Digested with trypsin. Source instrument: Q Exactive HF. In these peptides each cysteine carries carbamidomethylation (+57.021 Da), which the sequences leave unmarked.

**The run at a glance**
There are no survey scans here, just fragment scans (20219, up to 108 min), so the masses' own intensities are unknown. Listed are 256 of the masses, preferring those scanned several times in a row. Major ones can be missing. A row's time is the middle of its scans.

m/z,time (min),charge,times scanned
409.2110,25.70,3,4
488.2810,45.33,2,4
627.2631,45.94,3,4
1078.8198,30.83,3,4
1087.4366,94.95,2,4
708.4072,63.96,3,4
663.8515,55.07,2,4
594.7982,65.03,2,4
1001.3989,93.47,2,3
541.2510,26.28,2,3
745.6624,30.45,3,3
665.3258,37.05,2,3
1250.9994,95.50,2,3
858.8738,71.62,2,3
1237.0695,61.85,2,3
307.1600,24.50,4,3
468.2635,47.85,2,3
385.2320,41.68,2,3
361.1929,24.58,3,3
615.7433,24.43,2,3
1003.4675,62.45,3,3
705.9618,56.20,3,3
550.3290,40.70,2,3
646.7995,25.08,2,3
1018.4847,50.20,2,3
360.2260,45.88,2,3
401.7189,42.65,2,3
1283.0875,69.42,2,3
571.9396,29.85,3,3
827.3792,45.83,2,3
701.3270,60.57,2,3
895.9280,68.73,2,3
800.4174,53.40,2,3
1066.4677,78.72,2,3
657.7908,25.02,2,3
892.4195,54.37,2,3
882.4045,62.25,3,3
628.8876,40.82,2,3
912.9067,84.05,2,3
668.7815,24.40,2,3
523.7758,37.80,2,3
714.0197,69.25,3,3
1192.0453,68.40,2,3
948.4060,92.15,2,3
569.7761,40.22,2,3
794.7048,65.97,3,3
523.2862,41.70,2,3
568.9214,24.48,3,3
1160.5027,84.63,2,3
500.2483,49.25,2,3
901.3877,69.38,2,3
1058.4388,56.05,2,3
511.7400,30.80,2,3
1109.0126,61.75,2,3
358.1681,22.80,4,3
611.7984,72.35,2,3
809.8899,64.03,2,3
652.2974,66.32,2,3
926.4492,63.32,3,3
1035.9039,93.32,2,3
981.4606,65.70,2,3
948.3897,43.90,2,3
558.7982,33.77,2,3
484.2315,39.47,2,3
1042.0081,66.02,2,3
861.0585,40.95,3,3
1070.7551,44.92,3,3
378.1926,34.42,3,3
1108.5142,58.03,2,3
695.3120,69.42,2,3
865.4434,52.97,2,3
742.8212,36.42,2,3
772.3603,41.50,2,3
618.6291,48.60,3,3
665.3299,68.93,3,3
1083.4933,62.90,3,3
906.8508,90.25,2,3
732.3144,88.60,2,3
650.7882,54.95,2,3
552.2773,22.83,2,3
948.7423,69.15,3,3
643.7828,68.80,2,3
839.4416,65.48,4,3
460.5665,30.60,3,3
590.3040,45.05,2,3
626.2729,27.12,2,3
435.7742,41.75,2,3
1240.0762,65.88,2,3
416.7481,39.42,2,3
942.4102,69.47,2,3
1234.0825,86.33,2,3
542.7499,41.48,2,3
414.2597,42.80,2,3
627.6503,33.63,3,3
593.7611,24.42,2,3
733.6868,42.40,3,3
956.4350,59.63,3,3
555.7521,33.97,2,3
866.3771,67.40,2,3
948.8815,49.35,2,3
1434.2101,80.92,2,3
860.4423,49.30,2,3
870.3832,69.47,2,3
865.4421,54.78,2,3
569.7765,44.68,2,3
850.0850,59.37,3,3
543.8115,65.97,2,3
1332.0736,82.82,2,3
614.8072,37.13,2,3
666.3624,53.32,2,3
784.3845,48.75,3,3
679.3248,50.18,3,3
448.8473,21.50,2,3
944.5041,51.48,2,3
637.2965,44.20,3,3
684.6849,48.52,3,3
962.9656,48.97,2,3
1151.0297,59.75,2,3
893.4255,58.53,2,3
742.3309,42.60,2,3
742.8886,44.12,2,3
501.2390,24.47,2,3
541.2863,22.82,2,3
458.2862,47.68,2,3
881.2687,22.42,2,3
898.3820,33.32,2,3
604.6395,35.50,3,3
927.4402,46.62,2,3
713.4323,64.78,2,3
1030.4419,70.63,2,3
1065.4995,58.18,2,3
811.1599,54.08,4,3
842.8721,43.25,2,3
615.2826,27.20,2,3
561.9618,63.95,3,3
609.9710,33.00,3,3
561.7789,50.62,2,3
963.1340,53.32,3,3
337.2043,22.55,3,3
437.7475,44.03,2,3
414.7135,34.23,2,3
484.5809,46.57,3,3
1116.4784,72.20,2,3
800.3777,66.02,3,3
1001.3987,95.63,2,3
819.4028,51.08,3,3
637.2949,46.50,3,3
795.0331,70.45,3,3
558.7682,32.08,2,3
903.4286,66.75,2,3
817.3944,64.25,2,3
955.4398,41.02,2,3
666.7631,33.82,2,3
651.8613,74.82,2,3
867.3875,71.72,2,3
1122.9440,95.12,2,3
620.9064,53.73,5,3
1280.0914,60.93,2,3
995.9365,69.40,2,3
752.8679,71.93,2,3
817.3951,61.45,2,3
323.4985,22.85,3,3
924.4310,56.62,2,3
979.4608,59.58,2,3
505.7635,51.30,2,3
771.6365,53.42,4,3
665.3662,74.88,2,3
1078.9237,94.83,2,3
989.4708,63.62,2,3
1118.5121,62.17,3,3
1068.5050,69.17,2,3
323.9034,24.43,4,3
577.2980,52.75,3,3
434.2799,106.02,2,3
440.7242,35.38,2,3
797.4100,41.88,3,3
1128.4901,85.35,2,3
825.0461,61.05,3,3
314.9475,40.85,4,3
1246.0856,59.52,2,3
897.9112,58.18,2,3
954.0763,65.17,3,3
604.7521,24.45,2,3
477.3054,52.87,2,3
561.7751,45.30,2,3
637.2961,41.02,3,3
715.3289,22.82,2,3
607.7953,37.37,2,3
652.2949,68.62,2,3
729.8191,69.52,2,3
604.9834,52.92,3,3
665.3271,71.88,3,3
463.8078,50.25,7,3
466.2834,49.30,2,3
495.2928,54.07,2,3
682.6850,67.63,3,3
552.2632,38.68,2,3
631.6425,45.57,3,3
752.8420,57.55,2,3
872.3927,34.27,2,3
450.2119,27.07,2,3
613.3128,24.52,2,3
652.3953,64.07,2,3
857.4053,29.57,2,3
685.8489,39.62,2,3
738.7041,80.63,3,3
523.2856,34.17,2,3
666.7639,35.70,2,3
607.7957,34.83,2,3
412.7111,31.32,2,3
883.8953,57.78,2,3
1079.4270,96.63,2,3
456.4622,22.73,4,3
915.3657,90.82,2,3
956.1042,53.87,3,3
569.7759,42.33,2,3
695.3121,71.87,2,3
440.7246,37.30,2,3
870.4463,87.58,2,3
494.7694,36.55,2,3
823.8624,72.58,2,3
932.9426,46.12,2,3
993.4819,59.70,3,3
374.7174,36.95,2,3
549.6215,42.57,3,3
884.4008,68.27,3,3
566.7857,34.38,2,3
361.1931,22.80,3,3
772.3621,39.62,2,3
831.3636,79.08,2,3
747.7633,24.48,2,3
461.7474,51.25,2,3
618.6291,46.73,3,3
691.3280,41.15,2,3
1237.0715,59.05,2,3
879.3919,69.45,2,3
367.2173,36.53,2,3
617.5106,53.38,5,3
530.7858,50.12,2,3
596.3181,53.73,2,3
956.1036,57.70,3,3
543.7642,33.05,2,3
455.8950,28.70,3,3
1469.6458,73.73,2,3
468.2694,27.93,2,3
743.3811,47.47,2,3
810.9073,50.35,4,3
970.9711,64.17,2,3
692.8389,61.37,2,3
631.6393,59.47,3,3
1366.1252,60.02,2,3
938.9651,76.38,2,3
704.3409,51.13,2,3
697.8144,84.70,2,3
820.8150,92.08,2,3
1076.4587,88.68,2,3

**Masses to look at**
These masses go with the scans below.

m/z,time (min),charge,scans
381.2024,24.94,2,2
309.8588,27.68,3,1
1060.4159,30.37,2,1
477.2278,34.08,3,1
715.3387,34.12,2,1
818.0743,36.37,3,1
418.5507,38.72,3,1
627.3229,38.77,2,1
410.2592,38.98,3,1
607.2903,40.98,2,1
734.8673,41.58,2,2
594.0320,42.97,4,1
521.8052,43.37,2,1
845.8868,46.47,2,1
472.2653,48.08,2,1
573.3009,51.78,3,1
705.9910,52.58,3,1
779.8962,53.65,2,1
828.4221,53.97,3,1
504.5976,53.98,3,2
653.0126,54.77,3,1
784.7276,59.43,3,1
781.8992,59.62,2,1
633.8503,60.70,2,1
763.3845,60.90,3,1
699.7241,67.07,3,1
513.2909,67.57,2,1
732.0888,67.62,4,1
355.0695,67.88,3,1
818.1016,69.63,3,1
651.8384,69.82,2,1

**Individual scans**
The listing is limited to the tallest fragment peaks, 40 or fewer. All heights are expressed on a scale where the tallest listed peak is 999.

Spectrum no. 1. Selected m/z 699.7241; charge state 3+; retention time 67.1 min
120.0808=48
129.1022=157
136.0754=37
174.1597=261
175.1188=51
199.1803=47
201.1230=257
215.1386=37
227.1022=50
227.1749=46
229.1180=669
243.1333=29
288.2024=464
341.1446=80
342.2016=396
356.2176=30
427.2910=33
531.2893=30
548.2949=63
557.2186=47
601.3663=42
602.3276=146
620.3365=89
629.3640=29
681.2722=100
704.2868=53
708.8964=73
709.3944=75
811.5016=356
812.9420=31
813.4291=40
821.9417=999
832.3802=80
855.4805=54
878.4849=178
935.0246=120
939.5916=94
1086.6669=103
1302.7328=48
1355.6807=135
Proposed sequence: VELLPENSEFKPIVVDLR (confidence 0.99)
Peak labels: {"120.0808": "immonium F", "175.1188": "y1+", "199.1803": "LL-CO internal", "201.1230": "a2+", "215.1386": "EL-CO internal", "227.1022": "PE internal", "227.1749": "LL internal", "229.1180": "b2+", "243.1333": "EL internal", "288.2024": "y2+", "341.1446": "PEN internal", "342.2016": "b3+", "356.2176": "ELL internal", "557.2186": "PENSE internal", "601.3663": "y5+", "704.2868": "PENSEF internal", "708.8964": "y12++", "709.3944": "y12++ 13C", "811.5016": "y7+", "812.9420": "y14-H2O++", "813.4291": "y14-NH3++", "821.9417": "y14++", "878.4849": "y15++", "935.0246": "y16++", "939.5916": "y8+", "1086.6669": "y9+", "1302.7328": "y11+"}

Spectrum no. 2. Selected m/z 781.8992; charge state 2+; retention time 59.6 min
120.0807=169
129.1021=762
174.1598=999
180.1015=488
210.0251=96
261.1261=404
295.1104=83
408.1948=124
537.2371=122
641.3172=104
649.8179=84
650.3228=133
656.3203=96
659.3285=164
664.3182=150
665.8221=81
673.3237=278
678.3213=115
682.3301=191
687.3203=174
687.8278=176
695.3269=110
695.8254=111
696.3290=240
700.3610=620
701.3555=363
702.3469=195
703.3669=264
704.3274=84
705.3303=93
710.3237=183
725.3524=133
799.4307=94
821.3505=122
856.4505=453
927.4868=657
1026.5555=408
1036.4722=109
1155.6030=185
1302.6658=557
Proposed sequence: IM[Oxidation]FEVAGVPEEVAR (confidence 0.99)
Peak labels: {"120.0807": "immonium F", "261.1261": "b2+", "408.1948": "b3+", "537.2371": "b4+", "700.3610": "y6+", "725.3524": "y13++", "799.4307": "y7+", "856.4505": "y8+", "927.4868": "y9+", "1026.5555": "y10+", "1155.6030": "y11+", "1302.6658": "y12+"}

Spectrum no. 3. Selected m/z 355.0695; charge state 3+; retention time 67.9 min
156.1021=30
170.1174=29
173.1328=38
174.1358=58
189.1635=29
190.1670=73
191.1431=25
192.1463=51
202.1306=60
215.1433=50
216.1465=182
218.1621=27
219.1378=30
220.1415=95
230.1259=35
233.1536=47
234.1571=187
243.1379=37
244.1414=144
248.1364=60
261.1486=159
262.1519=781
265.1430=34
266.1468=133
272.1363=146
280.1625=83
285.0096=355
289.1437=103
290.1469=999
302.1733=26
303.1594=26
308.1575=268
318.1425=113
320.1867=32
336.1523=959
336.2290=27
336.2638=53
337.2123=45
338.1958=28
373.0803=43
Proposed sequence: unknown

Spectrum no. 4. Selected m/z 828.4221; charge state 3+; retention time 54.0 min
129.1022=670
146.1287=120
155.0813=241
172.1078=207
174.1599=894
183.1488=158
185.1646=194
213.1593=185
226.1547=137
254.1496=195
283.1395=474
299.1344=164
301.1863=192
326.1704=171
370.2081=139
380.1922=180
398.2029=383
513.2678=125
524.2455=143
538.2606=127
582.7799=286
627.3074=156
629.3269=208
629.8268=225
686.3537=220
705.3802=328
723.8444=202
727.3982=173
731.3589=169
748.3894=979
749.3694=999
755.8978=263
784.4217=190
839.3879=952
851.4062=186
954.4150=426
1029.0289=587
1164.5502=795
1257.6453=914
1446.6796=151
Proposed sequence: LVTVTPGNPGTPGQPIDPDNPDGPK (confidence 0.90)
Peak labels: {"129.1022": "y1-H2O+", "185.1646": "a2+", "213.1593": "b2+", "226.1547": "y2-H2O+", "283.1395": "PGQ internal", "301.1863": "y3+", "326.1704": "PID internal", "380.1922": "PGQP internal", "398.2029": "y4-H2O+", "513.2678": "y5+", "524.2455": "PGNPGT internal", "538.2606": "PGTPGQ internal", "582.7799": "y11++", "627.3074": "y6+", "723.8444": "y14++", "839.3879": "y8+", "851.4062": "y17++", "954.4150": "y9+", "1164.5502": "y11+", "1446.6796": "y14+"}

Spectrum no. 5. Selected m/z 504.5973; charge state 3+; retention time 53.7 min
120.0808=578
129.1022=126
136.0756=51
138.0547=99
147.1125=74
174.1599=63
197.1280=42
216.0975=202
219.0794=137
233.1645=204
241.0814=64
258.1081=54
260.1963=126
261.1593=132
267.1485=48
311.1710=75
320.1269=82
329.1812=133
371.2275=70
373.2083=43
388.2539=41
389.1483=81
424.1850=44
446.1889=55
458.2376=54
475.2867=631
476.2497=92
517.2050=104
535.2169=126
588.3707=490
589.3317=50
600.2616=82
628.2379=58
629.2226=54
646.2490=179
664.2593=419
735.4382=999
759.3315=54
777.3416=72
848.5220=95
Proposed sequence: AM[Oxidation]TSQEIFLSQIK (confidence 0.99)
Peak labels: {"120.0808": "immonium F", "129.1022": "y1-H2O+", "147.1125": "y1+", "216.0975": "SQ internal", "219.0794": "b2+", "233.1645": "IF-CO internal", "258.1081": "QE internal", "260.1963": "y2+", "261.1593": "IF internal", "311.1710": "LSQ-H2O internal", "320.1269": "b3+", "329.1812": "LSQ internal", "371.2275": "y3-NH3+", "388.2539": "y3+", "389.1483": "b4-H2O+", "446.1889": "TSQE internal", "475.2867": "y4+", "476.2497": "FLSQ internal", "517.2050": "b5-H2O+", "535.2169": "b5+", "588.3707": "y5+", "600.2616": "b6-CH4SO+", "646.2490": "b6-H2O+", "664.2593": "b6+", "735.4382": "y6+", "759.3315": "b7-H2O+", "777.3416": "b7+", "848.5220": "y7+"}

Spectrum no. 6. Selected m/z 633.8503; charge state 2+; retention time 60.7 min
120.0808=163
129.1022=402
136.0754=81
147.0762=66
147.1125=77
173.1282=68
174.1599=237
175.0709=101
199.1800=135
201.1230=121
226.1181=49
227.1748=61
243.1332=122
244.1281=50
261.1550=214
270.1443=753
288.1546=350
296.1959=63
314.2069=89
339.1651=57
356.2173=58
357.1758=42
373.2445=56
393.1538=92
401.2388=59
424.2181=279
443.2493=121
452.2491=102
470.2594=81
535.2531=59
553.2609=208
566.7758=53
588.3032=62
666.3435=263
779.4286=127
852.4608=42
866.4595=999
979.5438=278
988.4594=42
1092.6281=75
Proposed sequence: SSLISIIEYNK (confidence 0.99)
Peak labels: {"129.1022": "y1-H2O+", "136.0754": "immonium Y", "147.0762": "a2+", "147.1125": "y1+", "173.1282": "SL-CO internal", "175.0709": "b2+", "199.1800": "LI-CO internal", "201.1230": "SL internal", "227.1748": "LI internal", "243.1332": "IE internal", "244.1281": "y2-NH3+", "261.1550": "y2+", "270.1443": "b3-H2O+", "288.1546": "b3+", "296.1959": "SLI-H2O internal", "314.2069": "SLI internal", "356.2173": "IIE internal", "373.2445": "a4+", "401.2388": "b4+", "424.2181": "y3+", "443.2493": "SIIE internal", "470.2594": "b5-H2O+", "535.2531": "y4-H2O+", "553.2609": "y4+", "666.3435": "y5+", "779.4286": "y6+", "866.4595": "y7+", "979.5438": "y8+", "1092.6281": "y9+"}

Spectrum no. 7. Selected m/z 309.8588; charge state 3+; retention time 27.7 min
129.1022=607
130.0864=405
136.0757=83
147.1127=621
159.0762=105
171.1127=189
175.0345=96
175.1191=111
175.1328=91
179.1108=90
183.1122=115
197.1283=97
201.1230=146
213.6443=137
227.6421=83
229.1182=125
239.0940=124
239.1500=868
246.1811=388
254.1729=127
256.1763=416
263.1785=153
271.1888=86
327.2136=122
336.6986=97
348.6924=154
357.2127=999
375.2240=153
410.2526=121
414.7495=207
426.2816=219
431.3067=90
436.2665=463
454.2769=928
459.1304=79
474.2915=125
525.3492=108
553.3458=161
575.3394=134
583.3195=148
Proposed sequence: VRPTVEVK (confidence 0.99)
Peak labels: {"129.1022": "y1-H2O+", "130.0864": "y1-NH3+", "147.1127": "y1+", "179.1108": "y3-H2O++", "183.1122": "TV-H2O internal", "201.1230": "TV internal", "227.6421": "b4++", "229.1182": "VE internal", "239.1500": "b2-NH3+", "246.1811": "y2+", "256.1763": "b2+", "336.6986": "y6++", "357.2127": "y3-H2O+", "375.2240": "y3+", "414.7495": "y7++", "426.2816": "a4+", "436.2665": "b4-H2O+", "454.2769": "b4+", "474.2915": "y4+", "525.3492": "a5+", "553.3458": "b5+", "575.3394": "y5+"}

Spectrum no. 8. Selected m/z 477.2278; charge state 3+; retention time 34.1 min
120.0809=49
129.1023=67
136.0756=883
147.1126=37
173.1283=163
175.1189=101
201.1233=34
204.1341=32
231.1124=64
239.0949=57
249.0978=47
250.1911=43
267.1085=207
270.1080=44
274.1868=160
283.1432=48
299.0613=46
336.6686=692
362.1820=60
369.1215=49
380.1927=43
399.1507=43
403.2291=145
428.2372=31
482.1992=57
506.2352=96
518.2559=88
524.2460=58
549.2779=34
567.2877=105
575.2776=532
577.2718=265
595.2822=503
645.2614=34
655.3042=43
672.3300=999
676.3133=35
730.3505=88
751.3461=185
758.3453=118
Proposed sequence: HEIGSAYPGDEVR (confidence 0.99)
Peak labels: {"136.0756": "immonium Y", "175.1189": "y1+", "249.0978": "b2-H2O+", "267.1085": "b2+", "270.1080": "PGD internal", "274.1868": "y2+", "336.6686": "y6++", "362.1820": "b3-H2O+", "380.1927": "b3+", "399.1507": "PGDE internal", "403.2291": "y3+", "506.2352": "b5-H2O+", "518.2559": "y4+", "524.2460": "b5+", "567.2877": "a6+", "575.2776": "y5+", "577.2718": "b6-H2O+", "595.2822": "b6+", "655.3042": "y6-NH3+", "672.3300": "y6+", "730.3505": "a7+", "758.3453": "b7+"}

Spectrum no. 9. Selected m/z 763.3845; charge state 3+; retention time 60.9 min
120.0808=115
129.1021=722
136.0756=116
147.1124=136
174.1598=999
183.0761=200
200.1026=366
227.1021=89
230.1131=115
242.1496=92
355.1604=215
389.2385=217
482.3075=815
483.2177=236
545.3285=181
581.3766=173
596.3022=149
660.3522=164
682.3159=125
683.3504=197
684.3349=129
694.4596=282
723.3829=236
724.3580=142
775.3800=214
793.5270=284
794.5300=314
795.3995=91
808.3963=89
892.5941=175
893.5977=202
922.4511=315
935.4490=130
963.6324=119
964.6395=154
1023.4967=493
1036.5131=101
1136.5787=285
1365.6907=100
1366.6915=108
Proposed sequence: AQPEQQLQTQLTFDDGVIEK (confidence 0.99)
Peak labels: {"120.0808": "immonium F", "129.1021": "y1-H2O+", "147.1124": "y1+", "183.0761": "b2-NH3+", "200.1026": "b2+", "355.1604": "QPE internal", "389.2385": "y3+", "483.2177": "QPEQ internal", "545.3285": "y5+", "596.3022": "PEQQL internal", "660.3522": "y6+", "682.3159": "b6+", "683.3504": "y12++", "724.3580": "PEQQLQ internal", "775.3800": "y7+", "795.3995": "b7+", "922.4511": "y8+", "1023.4967": "y9+", "1036.5131": "y18-NH3++", "1136.5787": "y10+", "1365.6907": "y12+", "1366.6915": "b12+"}
Probably mixed in: ASGTDEAVVLVPPIR (2+, m/z 762.43): y4+ 482.3075, y5+ 581.3766, y6+ 694.4596, y7+ 793.5270, y8+ 892.5941, y9+ 963.6324

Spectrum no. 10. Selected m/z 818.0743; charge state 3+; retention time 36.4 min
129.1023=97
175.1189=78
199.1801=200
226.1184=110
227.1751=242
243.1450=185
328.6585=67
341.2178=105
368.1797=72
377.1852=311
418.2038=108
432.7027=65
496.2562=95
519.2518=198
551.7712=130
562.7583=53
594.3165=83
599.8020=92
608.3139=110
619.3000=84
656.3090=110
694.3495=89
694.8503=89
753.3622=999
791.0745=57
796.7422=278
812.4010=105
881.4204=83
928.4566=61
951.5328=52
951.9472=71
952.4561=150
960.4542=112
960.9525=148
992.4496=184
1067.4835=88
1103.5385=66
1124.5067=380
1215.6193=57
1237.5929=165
Proposed sequence: ILNKPM[Oxidation]NM[Oxidation]QLLGDAQPHTGGER (confidence 0.99)
Peak labels: {"175.1189": "y1+", "199.1801": "a2+", "226.1184": "QP internal", "227.1751": "b2+", "243.1450": "NK internal", "328.6585": "y6++", "341.2178": "b3+", "368.1797": "y7-H2O++", "377.1852": "y7++", "418.2038": "y4+", "432.7027": "y8-NH3++", "519.2518": "y5+", "551.7712": "b9++", "562.7583": "y11++", "599.8020": "b10-NH3++", "608.3139": "b10++", "619.3000": "y12++", "656.3090": "y6+", "753.3622": "y7+", "796.7422": "parent-CH4SO+++", "812.4010": "parent-NH3+++", "881.4204": "y8+", "952.4561": "y9+", "960.4542": "y18-CH4SO++", "960.9525": "y18-CH4SO++ 13C", "992.4496": "y18++", "1067.4835": "y10+", "1124.5067": "y11+", "1215.6193": "b10+", "1237.5929": "y12+"}

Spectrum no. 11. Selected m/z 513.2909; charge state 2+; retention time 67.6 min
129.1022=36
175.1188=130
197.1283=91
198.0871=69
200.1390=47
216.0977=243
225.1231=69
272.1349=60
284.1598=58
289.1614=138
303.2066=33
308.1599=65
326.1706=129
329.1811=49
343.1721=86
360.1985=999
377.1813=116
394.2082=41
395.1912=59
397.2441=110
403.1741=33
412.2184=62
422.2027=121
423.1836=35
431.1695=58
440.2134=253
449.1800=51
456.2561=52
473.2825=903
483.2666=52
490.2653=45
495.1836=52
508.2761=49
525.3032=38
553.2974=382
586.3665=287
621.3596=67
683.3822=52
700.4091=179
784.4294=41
Proposed sequence: [Gln->pyro-Glu]-QLTNLIANR (confidence 0.99)
Peak labels: {"175.1188": "y1+", "197.1283": "a2+", "198.0871": "TN-H2O internal", "216.0977": "TN internal", "225.1231": "b2+", "272.1349": "y2-NH3+", "289.1614": "y2+", "308.1599": "b3-H2O+", "326.1706": "b3+", "329.1811": "LTN internal", "343.1721": "y3-NH3+", "360.1985": "y3+", "412.2184": "a4+", "422.2027": "b4-H2O+", "423.1836": "b4-NH3+", "440.2134": "b4+", "456.2561": "y4-NH3+", "473.2825": "y4+", "525.3032": "a5+", "553.2974": "b5+", "586.3665": "y5+", "683.3822": "y6-NH3+", "700.4091": "y6+", "784.4294": "y7-NH3+"}

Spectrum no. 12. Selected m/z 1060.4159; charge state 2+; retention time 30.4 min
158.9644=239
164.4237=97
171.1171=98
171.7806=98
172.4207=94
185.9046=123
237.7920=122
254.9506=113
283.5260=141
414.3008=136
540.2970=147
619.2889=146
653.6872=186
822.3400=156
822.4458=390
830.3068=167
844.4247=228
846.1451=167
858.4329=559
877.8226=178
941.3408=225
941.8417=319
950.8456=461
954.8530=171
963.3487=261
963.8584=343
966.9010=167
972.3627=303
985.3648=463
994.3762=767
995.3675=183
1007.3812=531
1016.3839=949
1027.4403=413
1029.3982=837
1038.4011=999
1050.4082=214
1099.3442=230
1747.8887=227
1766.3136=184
Proposed sequence: no peptide assigned

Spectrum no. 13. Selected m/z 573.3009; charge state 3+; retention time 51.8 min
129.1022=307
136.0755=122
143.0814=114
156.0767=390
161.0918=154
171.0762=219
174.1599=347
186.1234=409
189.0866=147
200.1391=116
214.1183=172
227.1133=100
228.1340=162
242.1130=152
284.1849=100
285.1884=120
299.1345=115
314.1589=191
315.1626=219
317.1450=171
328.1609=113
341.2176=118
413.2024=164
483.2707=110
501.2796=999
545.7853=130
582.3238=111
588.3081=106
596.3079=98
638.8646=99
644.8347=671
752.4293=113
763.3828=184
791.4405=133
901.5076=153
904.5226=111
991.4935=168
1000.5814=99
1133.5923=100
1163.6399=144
Proposed sequence: STAGLPTVDLGHQITAH (confidence 0.99)
Peak labels: {"156.0767": "y1+", "161.0918": "a2+", "171.0762": "b2-H2O+", "189.0866": "b2+", "227.1133": "y2+", "242.1130": "b3-H2O+", "299.1345": "b4-H2O+", "317.1450": "b4+", "328.1609": "y3+", "413.2024": "PTVD internal", "545.7853": "y10++", "596.3079": "y11++", "644.8347": "y12++", "763.3828": "y7+", "991.4935": "y9+"}

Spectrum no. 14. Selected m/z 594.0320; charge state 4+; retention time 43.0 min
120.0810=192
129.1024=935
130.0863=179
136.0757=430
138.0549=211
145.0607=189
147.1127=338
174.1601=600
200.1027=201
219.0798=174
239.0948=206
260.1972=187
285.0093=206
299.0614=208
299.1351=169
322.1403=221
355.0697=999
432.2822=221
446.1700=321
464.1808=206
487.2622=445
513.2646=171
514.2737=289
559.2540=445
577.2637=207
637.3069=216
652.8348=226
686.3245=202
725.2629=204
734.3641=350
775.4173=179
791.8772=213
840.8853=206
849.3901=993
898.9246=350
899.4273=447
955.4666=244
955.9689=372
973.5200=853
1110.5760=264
Proposed sequence: SGTAM[Oxidation]LVDDYGHHPTEVDATIK (confidence 0.99)
Peak labels: {"129.1024": "y1-H2O+", "130.0863": "y1-NH3+", "136.0757": "immonium Y", "145.0607": "b2+", "147.1127": "y1+", "219.0798": "AM[Oxidation] internal", "260.1972": "y2+", "299.1351": "b4-H2O+", "432.2822": "y4+", "446.1700": "b5-H2O+", "464.1808": "b5+", "487.2622": "y9++", "513.2646": "b6-CH4SO+", "559.2540": "b6-H2O+", "577.2637": "b6+", "652.8348": "y12++", "686.3245": "y18+++", "734.3641": "y13++", "775.4173": "y7+", "791.8772": "y14++", "840.8853": "y15-NH3++", "849.3901": "y15++", "898.9246": "y16++", "899.4273": "y16++ 13C", "955.4666": "y17++", "955.9689": "y17++ 13C", "973.5200": "y9+", "1110.5760": "y10+"}

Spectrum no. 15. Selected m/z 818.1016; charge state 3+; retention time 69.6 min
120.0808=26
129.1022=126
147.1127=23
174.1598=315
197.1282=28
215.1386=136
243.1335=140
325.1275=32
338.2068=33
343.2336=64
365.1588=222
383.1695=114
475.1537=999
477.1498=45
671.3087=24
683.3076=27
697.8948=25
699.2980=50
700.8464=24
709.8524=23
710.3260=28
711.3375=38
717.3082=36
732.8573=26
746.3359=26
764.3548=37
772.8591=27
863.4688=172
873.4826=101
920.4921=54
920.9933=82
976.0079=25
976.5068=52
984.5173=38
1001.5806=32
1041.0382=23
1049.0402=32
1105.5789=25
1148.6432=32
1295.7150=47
Proposed sequence: ELLEQNPSFVFFKPQSFAPVK (confidence 0.99)
Peak labels: {"120.0808": "immonium F", "129.1022": "y1-H2O+", "147.1127": "y1+", "215.1386": "a2+", "243.1335": "b2+", "338.2068": "b3-H2O+", "343.2336": "y3+", "697.8948": "y12++", "863.4688": "y15++", "873.4826": "y8+", "920.4921": "y16++", "920.9933": "y16++ 13C", "976.0079": "y17-NH3++", "976.5068": "y17-NH3++ 13C", "984.5173": "y17++", "1001.5806": "y9+", "1049.0402": "y18++", "1105.5789": "y19++", "1148.6432": "y10+", "1295.7150": "y11+"}

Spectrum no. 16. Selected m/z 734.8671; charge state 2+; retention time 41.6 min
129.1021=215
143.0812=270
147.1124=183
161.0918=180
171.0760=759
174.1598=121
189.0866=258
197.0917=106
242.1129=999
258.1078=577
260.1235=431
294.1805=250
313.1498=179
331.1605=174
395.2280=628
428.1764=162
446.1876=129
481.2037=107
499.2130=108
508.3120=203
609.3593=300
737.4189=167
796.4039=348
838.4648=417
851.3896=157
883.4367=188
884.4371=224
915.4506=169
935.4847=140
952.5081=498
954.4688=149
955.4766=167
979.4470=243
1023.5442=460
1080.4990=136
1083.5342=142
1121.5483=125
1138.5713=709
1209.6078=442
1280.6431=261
Proposed sequence: STAADANTQTITFK (confidence 0.99)
Peak labels: {"129.1021": "y1-H2O+", "147.1124": "y1+", "161.0918": "a2+", "171.0760": "b2-H2O+", "189.0866": "b2+", "242.1129": "b3-H2O+", "260.1235": "b3+", "294.1805": "y2+", "313.1498": "b4-H2O+", "331.1605": "b4+", "395.2280": "y3+", "428.1764": "b5-H2O+", "446.1876": "b5+", "499.2130": "b6-H2O+", "508.3120": "y4+", "609.3593": "y5+", "737.4189": "y6+", "838.4648": "y7+", "935.4847": "y8-NH3+", "952.5081": "y8+", "1023.5442": "y9+", "1121.5483": "y10-NH3+", "1138.5713": "y10+", "1209.6078": "y11+", "1280.6431": "y12+"}
Probably mixed in: AADMTGADIEAM[Oxidation]TR (2+, m/z 734.82): b2+ 143.0812, b3+ 258.1078, y7+ 851.3896, y9+ 979.4470, y10+ 1080.4990

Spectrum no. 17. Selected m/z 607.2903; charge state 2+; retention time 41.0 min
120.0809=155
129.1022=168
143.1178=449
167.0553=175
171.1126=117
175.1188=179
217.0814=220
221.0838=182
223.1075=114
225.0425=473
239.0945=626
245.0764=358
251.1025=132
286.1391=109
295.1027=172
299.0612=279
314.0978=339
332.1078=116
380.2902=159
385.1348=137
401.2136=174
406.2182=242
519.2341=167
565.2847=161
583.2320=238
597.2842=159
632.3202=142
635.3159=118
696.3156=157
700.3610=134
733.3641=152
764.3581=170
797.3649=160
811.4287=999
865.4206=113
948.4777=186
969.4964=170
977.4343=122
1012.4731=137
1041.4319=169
Proposed sequence: DESAPALEPER (confidence 0.99)
Peak labels: {"175.1188": "y1+", "217.0814": "a2+", "245.0764": "b2+", "314.0978": "b3-H2O+", "332.1078": "b3+", "385.1348": "b4-H2O+", "401.2136": "y3+", "406.2182": "y7++", "811.4287": "y7+", "969.4964": "y9+"}

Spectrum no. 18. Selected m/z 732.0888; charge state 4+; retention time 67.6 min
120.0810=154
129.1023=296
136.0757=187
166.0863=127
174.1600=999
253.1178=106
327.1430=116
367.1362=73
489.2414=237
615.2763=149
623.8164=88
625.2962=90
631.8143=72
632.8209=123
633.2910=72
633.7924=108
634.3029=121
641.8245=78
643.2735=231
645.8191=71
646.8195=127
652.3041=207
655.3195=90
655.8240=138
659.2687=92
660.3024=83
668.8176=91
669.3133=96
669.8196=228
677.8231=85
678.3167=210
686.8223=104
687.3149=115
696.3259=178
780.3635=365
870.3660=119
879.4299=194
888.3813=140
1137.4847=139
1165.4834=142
Proposed sequence: RSN[Deamidated]GDGVGGSISYEYEGFGIVGAYGAADR (confidence 0.55)
Peak labels: {"120.0810": "immonium F", "136.0757": "immonium Y", "489.2414": "y5+", "652.3041": "y6+", "780.3635": "y8+", "870.3660": "b10-H2O+", "879.4299": "y9+", "888.3813": "b10+"}

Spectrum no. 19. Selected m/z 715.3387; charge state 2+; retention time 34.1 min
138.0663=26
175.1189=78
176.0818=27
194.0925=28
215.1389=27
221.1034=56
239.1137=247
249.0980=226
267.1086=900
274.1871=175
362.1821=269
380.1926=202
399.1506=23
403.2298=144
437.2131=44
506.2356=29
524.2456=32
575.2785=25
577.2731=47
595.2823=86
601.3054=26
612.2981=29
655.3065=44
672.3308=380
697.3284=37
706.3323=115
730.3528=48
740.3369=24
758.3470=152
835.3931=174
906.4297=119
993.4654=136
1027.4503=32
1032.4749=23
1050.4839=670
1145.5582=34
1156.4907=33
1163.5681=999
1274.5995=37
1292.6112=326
Same neutral mass as scan 8, at another charge and at about the same time. The peaks in common include that scan's b5+, b6+, b7+, y1+, y2+, y3+, y5+ and y6+.
Proposed sequence: HEIGSAYPGDEVR (confidence 0.99)
Peak labels: {"175.1189": "y1+", "239.1137": "a2+", "249.0980": "b2-H2O+", "267.1086": "b2+", "274.1871": "y2+", "362.1821": "b3-H2O+", "380.1926": "b3+", "399.1506": "PGDE internal", "403.2298": "y3+", "437.2131": "b4+", "506.2356": "b5-H2O+", "524.2456": "b5+", "575.2785": "y5+", "577.2731": "b6-H2O+", "595.2823": "b6+", "655.3065": "y6-NH3+", "672.3308": "y6+", "706.3323": "parent-H2O++", "730.3528": "a7+", "740.3369": "b7-H2O+", "758.3470": "b7+", "835.3931": "y7+", "906.4297": "y8+", "993.4654": "y9+", "1027.4503": "b10+", "1032.4749": "y10-H2O+", "1050.4839": "y10+", "1145.5582": "y11-H2O+", "1156.4907": "b11+", "1163.5681": "y11+", "1274.5995": "y12-H2O+", "1292.6112": "y12+"}

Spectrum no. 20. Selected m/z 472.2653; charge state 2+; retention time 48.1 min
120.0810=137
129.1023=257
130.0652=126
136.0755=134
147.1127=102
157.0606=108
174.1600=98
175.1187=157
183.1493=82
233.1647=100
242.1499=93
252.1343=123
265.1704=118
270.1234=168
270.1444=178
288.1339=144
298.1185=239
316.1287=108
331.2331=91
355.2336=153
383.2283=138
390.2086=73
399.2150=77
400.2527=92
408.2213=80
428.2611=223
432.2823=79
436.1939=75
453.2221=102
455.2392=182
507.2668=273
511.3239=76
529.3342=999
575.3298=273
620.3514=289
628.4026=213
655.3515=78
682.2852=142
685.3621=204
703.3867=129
Proposed sequence: EWVPTAIK (confidence 0.95)
Peak labels: {"129.1023": "y1-H2O+", "147.1127": "y1+", "252.1343": "PTA-H2O internal", "265.1704": "y5++", "270.1444": "PTA internal", "288.1339": "a2+", "298.1185": "b2-H2O+", "316.1287": "b2+", "331.2331": "y3+", "383.2283": "PTAI internal", "432.2823": "y4+", "511.3239": "y5-H2O+", "529.3342": "y5+", "628.4026": "y6+"}

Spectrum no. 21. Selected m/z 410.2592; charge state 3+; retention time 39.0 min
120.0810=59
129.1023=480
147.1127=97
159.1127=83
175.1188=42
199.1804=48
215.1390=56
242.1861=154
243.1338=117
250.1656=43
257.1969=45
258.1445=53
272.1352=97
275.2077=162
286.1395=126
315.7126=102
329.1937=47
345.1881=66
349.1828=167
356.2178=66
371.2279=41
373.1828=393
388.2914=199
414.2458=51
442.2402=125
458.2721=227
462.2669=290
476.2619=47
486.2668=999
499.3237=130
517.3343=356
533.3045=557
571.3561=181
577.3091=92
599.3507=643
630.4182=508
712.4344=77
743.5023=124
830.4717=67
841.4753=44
Proposed sequence: EILSRLKELK (confidence 0.95)
Peak labels: {"129.1023": "y1-H2O+", "147.1127": "y1+", "215.1390": "a2+", "242.1861": "y2-H2O+", "243.1338": "b2+", "250.1656": "y4-H2O++", "315.7126": "y5++", "356.2178": "b3+", "371.2279": "y3-H2O+", "499.3237": "y4-H2O+", "517.3343": "y4+", "571.3561": "a5+", "599.3507": "b5+", "630.4182": "y5+", "712.4344": "b6+"}

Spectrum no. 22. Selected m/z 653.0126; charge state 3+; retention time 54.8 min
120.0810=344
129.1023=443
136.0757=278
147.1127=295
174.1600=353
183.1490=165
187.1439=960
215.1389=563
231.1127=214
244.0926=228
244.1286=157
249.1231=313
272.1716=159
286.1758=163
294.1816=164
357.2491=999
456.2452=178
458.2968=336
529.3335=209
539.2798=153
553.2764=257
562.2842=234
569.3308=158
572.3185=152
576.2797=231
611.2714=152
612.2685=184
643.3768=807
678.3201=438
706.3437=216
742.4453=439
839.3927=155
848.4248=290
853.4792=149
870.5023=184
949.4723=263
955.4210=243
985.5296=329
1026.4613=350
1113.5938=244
Proposed sequence: TLATSLQEGADQVNATPLK (confidence 0.99)
Peak labels: {"129.1023": "y1-H2O+", "147.1127": "y1+", "187.1439": "a2+", "215.1389": "b2+", "244.0926": "DQ internal", "286.1758": "b3+", "357.2491": "y3+", "456.2452": "b5-H2O+", "458.2968": "y4+", "529.3335": "y5+", "569.3308": "b6-H2O+", "643.3768": "y6+", "742.4453": "y7+", "853.4792": "y8-NH3+", "870.5023": "y8+", "985.5296": "y9+", "1113.5938": "y11+"}

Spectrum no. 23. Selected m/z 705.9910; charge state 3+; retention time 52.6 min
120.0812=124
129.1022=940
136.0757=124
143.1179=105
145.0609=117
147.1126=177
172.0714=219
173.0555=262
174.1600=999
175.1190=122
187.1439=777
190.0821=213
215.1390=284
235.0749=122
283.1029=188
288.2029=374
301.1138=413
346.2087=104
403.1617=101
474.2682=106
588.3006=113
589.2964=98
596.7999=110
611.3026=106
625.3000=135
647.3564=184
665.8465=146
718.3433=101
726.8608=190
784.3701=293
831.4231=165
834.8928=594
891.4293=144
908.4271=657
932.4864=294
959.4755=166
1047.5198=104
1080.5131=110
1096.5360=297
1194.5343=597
Proposed sequence: DGQFTDDQLHQLEDQAQK (confidence 0.99)
Peak labels: {"120.0812": "immonium F", "129.1022": "y1-H2O+", "145.0609": "a2+", "147.1126": "y1+", "173.0555": "b2+", "283.1029": "b3-H2O+", "301.1138": "b3+", "346.2087": "y3+", "474.2682": "y4+", "589.2964": "y5+", "596.7999": "y10-NH3++", "718.3433": "y6+", "726.8608": "y12++", "784.3701": "y13++", "831.4231": "y7+", "834.8928": "y14++", "908.4271": "y15++", "959.4755": "y8+", "1096.5360": "y9+"}

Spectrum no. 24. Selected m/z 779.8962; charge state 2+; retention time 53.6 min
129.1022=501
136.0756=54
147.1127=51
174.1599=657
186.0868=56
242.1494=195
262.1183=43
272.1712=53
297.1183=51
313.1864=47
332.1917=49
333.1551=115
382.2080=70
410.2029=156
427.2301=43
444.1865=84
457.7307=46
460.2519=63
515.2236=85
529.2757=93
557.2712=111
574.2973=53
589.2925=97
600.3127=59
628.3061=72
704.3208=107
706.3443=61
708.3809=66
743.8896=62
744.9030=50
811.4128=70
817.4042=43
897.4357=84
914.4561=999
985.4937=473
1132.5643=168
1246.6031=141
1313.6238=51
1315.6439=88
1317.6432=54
Proposed sequence: AGIANFAPLDEQNAK (confidence 0.99)
Peak labels: {"129.1022": "y1-H2O+", "147.1127": "y1+", "186.0868": "AN internal", "242.1494": "b3+", "262.1183": "NF internal", "313.1864": "b4+", "332.1917": "y3+", "333.1551": "ANF internal", "410.2029": "b5-NH3+", "427.2301": "b5+", "457.7307": "y8++", "460.2519": "y4+", "557.2712": "b6-NH3+", "574.2973": "b6+", "589.2925": "y5+", "628.3061": "b7-NH3+", "704.3208": "y6+", "817.4042": "y7+", "897.4357": "y8-NH3+", "914.4561": "y8+", "985.4937": "y9+", "1132.5643": "y10+", "1246.6031": "y11+", "1317.6432": "y12+"}

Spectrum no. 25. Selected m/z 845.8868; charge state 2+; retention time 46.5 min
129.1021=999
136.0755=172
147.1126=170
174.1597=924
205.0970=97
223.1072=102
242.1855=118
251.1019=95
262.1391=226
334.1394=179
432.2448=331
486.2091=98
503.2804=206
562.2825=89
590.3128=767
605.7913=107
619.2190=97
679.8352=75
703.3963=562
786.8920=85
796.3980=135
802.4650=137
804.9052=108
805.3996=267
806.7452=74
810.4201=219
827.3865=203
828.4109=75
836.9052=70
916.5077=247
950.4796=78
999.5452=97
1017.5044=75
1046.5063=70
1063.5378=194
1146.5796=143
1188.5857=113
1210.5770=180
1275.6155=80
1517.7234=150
Proposed sequence: YSTEM[Oxidation]M[Oxidation]NVISAGLDK (confidence 0.99)
Peak labels: {"129.1021": "y1-H2O+", "136.0755": "immonium Y", "147.1126": "y1+", "223.1072": "a2+", "251.1019": "b2+", "262.1391": "y2+", "334.1394": "b3-H2O+", "432.2448": "y4+", "503.2804": "y5+", "590.3128": "y6+", "605.7913": "y11++", "703.3963": "y7+", "802.4650": "y8+", "916.5077": "y9+", "999.5452": "y10-CH4SO+", "1046.5063": "y10-NH3+", "1063.5378": "y10+", "1146.5796": "y11-CH4SO+", "1210.5770": "y11+", "1275.6155": "y12-CH4SO+"}

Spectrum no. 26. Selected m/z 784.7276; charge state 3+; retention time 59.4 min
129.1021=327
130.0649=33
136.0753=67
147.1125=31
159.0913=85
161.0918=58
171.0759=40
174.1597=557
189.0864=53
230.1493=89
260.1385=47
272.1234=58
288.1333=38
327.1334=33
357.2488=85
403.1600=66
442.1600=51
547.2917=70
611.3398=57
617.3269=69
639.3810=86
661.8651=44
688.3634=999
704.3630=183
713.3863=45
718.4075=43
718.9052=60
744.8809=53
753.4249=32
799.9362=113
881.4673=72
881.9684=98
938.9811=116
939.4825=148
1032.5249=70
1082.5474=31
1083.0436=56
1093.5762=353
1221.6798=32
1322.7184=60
Proposed sequence: TSTWDYYITKPGWNPNAPLK (confidence 0.99)
Peak labels: {"129.1021": "y1-H2O+", "136.0753": "immonium Y", "147.1125": "y1+", "159.0913": "immonium W", "161.0918": "a2+", "171.0759": "b2-H2O+", "189.0864": "b2+", "272.1234": "b3-H2O+", "357.2488": "y3+", "403.1600": "TWD internal", "442.1600": "DYY internal", "547.2917": "y10++", "611.3398": "y11++", "639.3810": "y6+", "661.8651": "y12++", "718.4075": "y13++", "718.9052": "y13++ 13C", "753.4249": "y7+", "799.9362": "y14++", "881.4673": "y15++", "881.9684": "y15++ 13C", "938.9811": "y16++", "939.4825": "y16++ 13C", "1082.5474": "y18++", "1083.0436": "y18++ 13C", "1093.5762": "y10+", "1221.6798": "y11+", "1322.7184": "y12+"}

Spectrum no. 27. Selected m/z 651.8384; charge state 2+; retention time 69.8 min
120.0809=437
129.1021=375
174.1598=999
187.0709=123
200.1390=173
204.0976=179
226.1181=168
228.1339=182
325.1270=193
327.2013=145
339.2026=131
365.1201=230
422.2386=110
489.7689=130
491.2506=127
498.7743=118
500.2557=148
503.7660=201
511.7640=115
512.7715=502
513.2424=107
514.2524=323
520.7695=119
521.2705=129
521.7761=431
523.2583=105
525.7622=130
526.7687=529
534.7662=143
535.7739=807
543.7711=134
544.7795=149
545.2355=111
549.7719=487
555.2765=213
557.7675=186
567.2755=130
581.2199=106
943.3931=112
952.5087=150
Proposed sequence: QVVPQLTDAFNA (confidence 0.90)
Peak labels: {"120.0809": "immonium F", "187.0709": "y2-NH3+", "200.1390": "a2+", "204.0976": "y2+", "228.1339": "b2+", "327.2013": "b3+", "952.5087": "b9+"}

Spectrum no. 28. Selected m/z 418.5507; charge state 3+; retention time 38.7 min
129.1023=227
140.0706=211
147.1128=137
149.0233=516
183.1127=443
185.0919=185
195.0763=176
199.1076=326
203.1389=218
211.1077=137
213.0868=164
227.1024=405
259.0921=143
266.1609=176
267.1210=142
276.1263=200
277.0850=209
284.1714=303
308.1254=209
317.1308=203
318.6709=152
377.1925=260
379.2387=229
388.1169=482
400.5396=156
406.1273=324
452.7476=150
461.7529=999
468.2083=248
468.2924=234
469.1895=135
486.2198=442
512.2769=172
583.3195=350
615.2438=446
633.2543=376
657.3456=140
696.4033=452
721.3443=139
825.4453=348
Proposed sequence: ETTPELDALHK (confidence 0.99)
Peak labels: {"129.1023": "y1-H2O+", "147.1128": "y1+", "213.0868": "b2-H2O+", "266.1609": "y2-H2O+", "284.1714": "y2+", "452.7476": "y8-H2O++", "461.7529": "y8++", "468.2924": "y4+", "512.2769": "y9++", "583.3195": "y5+", "696.4033": "y6+", "825.4453": "y7+"}

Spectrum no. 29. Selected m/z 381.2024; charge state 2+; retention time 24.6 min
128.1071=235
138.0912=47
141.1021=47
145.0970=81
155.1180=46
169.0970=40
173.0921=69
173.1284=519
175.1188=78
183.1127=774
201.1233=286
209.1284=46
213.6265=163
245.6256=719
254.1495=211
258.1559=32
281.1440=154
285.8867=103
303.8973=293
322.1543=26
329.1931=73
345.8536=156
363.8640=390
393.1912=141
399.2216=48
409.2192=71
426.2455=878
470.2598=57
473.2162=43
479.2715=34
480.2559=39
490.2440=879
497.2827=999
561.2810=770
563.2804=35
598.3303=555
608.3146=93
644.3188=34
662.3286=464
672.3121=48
Proposed sequence: not identified

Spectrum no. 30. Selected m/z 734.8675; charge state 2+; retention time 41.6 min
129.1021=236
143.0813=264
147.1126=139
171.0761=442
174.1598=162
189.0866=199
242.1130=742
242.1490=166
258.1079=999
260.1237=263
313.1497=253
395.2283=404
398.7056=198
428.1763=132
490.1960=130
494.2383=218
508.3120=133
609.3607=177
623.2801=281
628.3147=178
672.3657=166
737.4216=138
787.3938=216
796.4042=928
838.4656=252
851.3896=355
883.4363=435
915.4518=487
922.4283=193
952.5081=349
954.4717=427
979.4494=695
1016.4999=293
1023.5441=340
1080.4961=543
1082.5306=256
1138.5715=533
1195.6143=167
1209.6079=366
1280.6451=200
Same precursor as scan 16 and at about the same time. Recurring here: that scan's y5+, y6+, y7+, y8+, y9+, y10+, y11+ and y12+.
Proposed sequence: STAADANTQTITFK (confidence 0.99)
Peak labels: {"129.1021": "y1-H2O+", "147.1126": "y1+", "171.0761": "b2-H2O+", "189.0866": "b2+", "242.1130": "b3-H2O+", "260.1237": "b3+", "313.1497": "b4-H2O+", "395.2283": "y3+", "428.1763": "b5-H2O+", "508.3120": "y4+", "609.3607": "y5+", "737.4216": "y6+", "838.4656": "y7+", "952.5081": "y8+", "1023.5441": "y9+", "1138.5715": "y10+", "1209.6079": "y11+", "1280.6451": "y12+"}
Probably mixed in: AADMTGADIEAM[Oxidation]TR (2+, m/z 734.82): b2+ 143.0813, b3+ 258.1079, b5+ 490.1960, y4+ 494.2383, y5+ 623.2801, y7+ 851.3896, y8+ 922.4283, y9+ 979.4494, y10+ 1080.4961

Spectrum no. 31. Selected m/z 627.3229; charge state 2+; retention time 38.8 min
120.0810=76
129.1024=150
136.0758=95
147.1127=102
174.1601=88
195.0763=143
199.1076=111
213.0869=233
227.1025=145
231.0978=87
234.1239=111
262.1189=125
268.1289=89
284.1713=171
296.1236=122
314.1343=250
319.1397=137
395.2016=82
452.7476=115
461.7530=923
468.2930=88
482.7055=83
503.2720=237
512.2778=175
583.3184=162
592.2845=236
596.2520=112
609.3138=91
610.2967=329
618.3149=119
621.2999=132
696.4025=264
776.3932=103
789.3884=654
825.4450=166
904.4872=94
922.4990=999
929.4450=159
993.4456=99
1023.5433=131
Same neutral mass as scan 28, in a different charge state and at about the same time. The peaks in common include that scan's y1+, y2+, y4+, y5+, y6+, y7+, y8++ and y9++.
Proposed sequence: ETTPELDALHK (confidence 0.99)
Peak labels: {"129.1024": "y1-H2O+", "147.1127": "y1+", "199.1076": "TP internal", "213.0869": "b2-H2O+", "227.1025": "PE internal", "231.0978": "b2+", "284.1713": "y2+", "314.1343": "b3-H2O+", "452.7476": "y8-H2O++", "461.7530": "y8++", "468.2930": "y4+", "503.2720": "y9-H2O++", "512.2778": "y9++", "583.3184": "y5+", "618.3149": "parent-H2O++", "696.4025": "y6+", "825.4450": "y7+", "904.4872": "y8-H2O+", "922.4990": "y8+", "1023.5433": "y9+"}
Probably mixed in: NFGM[Oxidation]PAPEGYR (2+, m/z 627.78): b2+ 262.1189, b3+ 319.1397, y3+ 395.2016, y5+ 621.2999, y7+ 789.3884, y9+ 993.4456

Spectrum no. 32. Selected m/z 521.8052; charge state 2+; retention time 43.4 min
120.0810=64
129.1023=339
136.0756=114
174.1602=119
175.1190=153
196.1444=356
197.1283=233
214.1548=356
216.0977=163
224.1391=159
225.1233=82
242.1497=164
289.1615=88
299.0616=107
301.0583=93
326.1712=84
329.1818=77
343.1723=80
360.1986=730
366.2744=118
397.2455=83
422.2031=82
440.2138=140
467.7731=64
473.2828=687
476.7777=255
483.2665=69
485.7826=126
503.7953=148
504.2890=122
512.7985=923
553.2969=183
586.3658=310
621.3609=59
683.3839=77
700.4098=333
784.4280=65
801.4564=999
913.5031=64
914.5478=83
Relative to scan 11, the neutral mass is about 17.03 Da heavier. Recurring here: scan 11's y1+, y2+, y3+, y4+, y5+ and y6+. Moved by the same mass: that scan's b2+ to 242.1497.
Proposed sequence: QLTNLIANR (confidence 0.99)
Peak labels: {"175.1190": "y1+", "214.1548": "a2+", "216.0977": "TN internal", "224.1391": "b2-H2O+", "225.1233": "b2-NH3+", "242.1497": "b2+", "289.1615": "y2+", "326.1712": "b3-NH3+", "329.1818": "LTN internal", "343.1723": "y3-NH3+", "360.1986": "y3+", "440.2138": "b4-NH3+", "473.2828": "y4+", "512.7985": "parent-H2O++", "553.2969": "b5-NH3+", "586.3658": "y5+", "683.3839": "y6-NH3+", "700.4098": "y6+", "784.4280": "y7-NH3+", "801.4564": "y7+", "914.5478": "y8+"}

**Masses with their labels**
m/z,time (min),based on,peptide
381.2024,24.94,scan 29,unknown
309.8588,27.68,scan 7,VRPTVEVK
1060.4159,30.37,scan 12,unknown
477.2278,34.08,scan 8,HEIGSAYPGDEVR
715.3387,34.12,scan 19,HEIGSAYPGDEVR
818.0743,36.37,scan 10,ILNKPM[Oxidation]NM[Oxidation]QLLGDAQPHTGGER
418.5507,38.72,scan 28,ETTPELDALHK
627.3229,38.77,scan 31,ETTPELDALHK
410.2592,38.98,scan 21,EILSRLKELK
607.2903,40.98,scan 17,DESAPALEPER
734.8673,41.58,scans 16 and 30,STAADANTQTITFK
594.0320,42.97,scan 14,SGTAM[Oxidation]LVDDYGHHPTEVDATIK
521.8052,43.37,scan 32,QLTNLIANR
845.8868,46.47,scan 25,YSTEM[Oxidation]M[Oxidation]NVISAGLDK
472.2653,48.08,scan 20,EWVPTAIK
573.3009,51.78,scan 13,STAGLPTVDLGHQITAH
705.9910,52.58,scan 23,DGQFTDDQLHQLEDQAQK
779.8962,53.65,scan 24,AGIANFAPLDEQNAK
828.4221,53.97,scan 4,LVTVTPGNPGTPGQPIDPDNPDGPK
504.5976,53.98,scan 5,AM[Oxidation]TSQEIFLSQIK
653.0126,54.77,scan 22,TLATSLQEGADQVNATPLK
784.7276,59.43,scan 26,TSTWDYYITKPGWNPNAPLK
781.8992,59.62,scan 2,IM[Oxidation]FEVAGVPEEVAR
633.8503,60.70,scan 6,SSLISIIEYNK
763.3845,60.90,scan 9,AQPEQQLQTQLTFDDGVIEK
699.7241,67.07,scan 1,VELLPENSEFKPIVVDLR
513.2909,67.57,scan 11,[Gln->pyro-Glu]-QLTNLIANR
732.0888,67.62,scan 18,RSN[Deamidated]GDGVGGSISYEYEGFGIVGAYGAADR (uncertain)
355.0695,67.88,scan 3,unknown
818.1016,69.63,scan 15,ELLEQNPSFVFFKPQSFAPVK
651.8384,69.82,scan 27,QVVPQLTDAFNA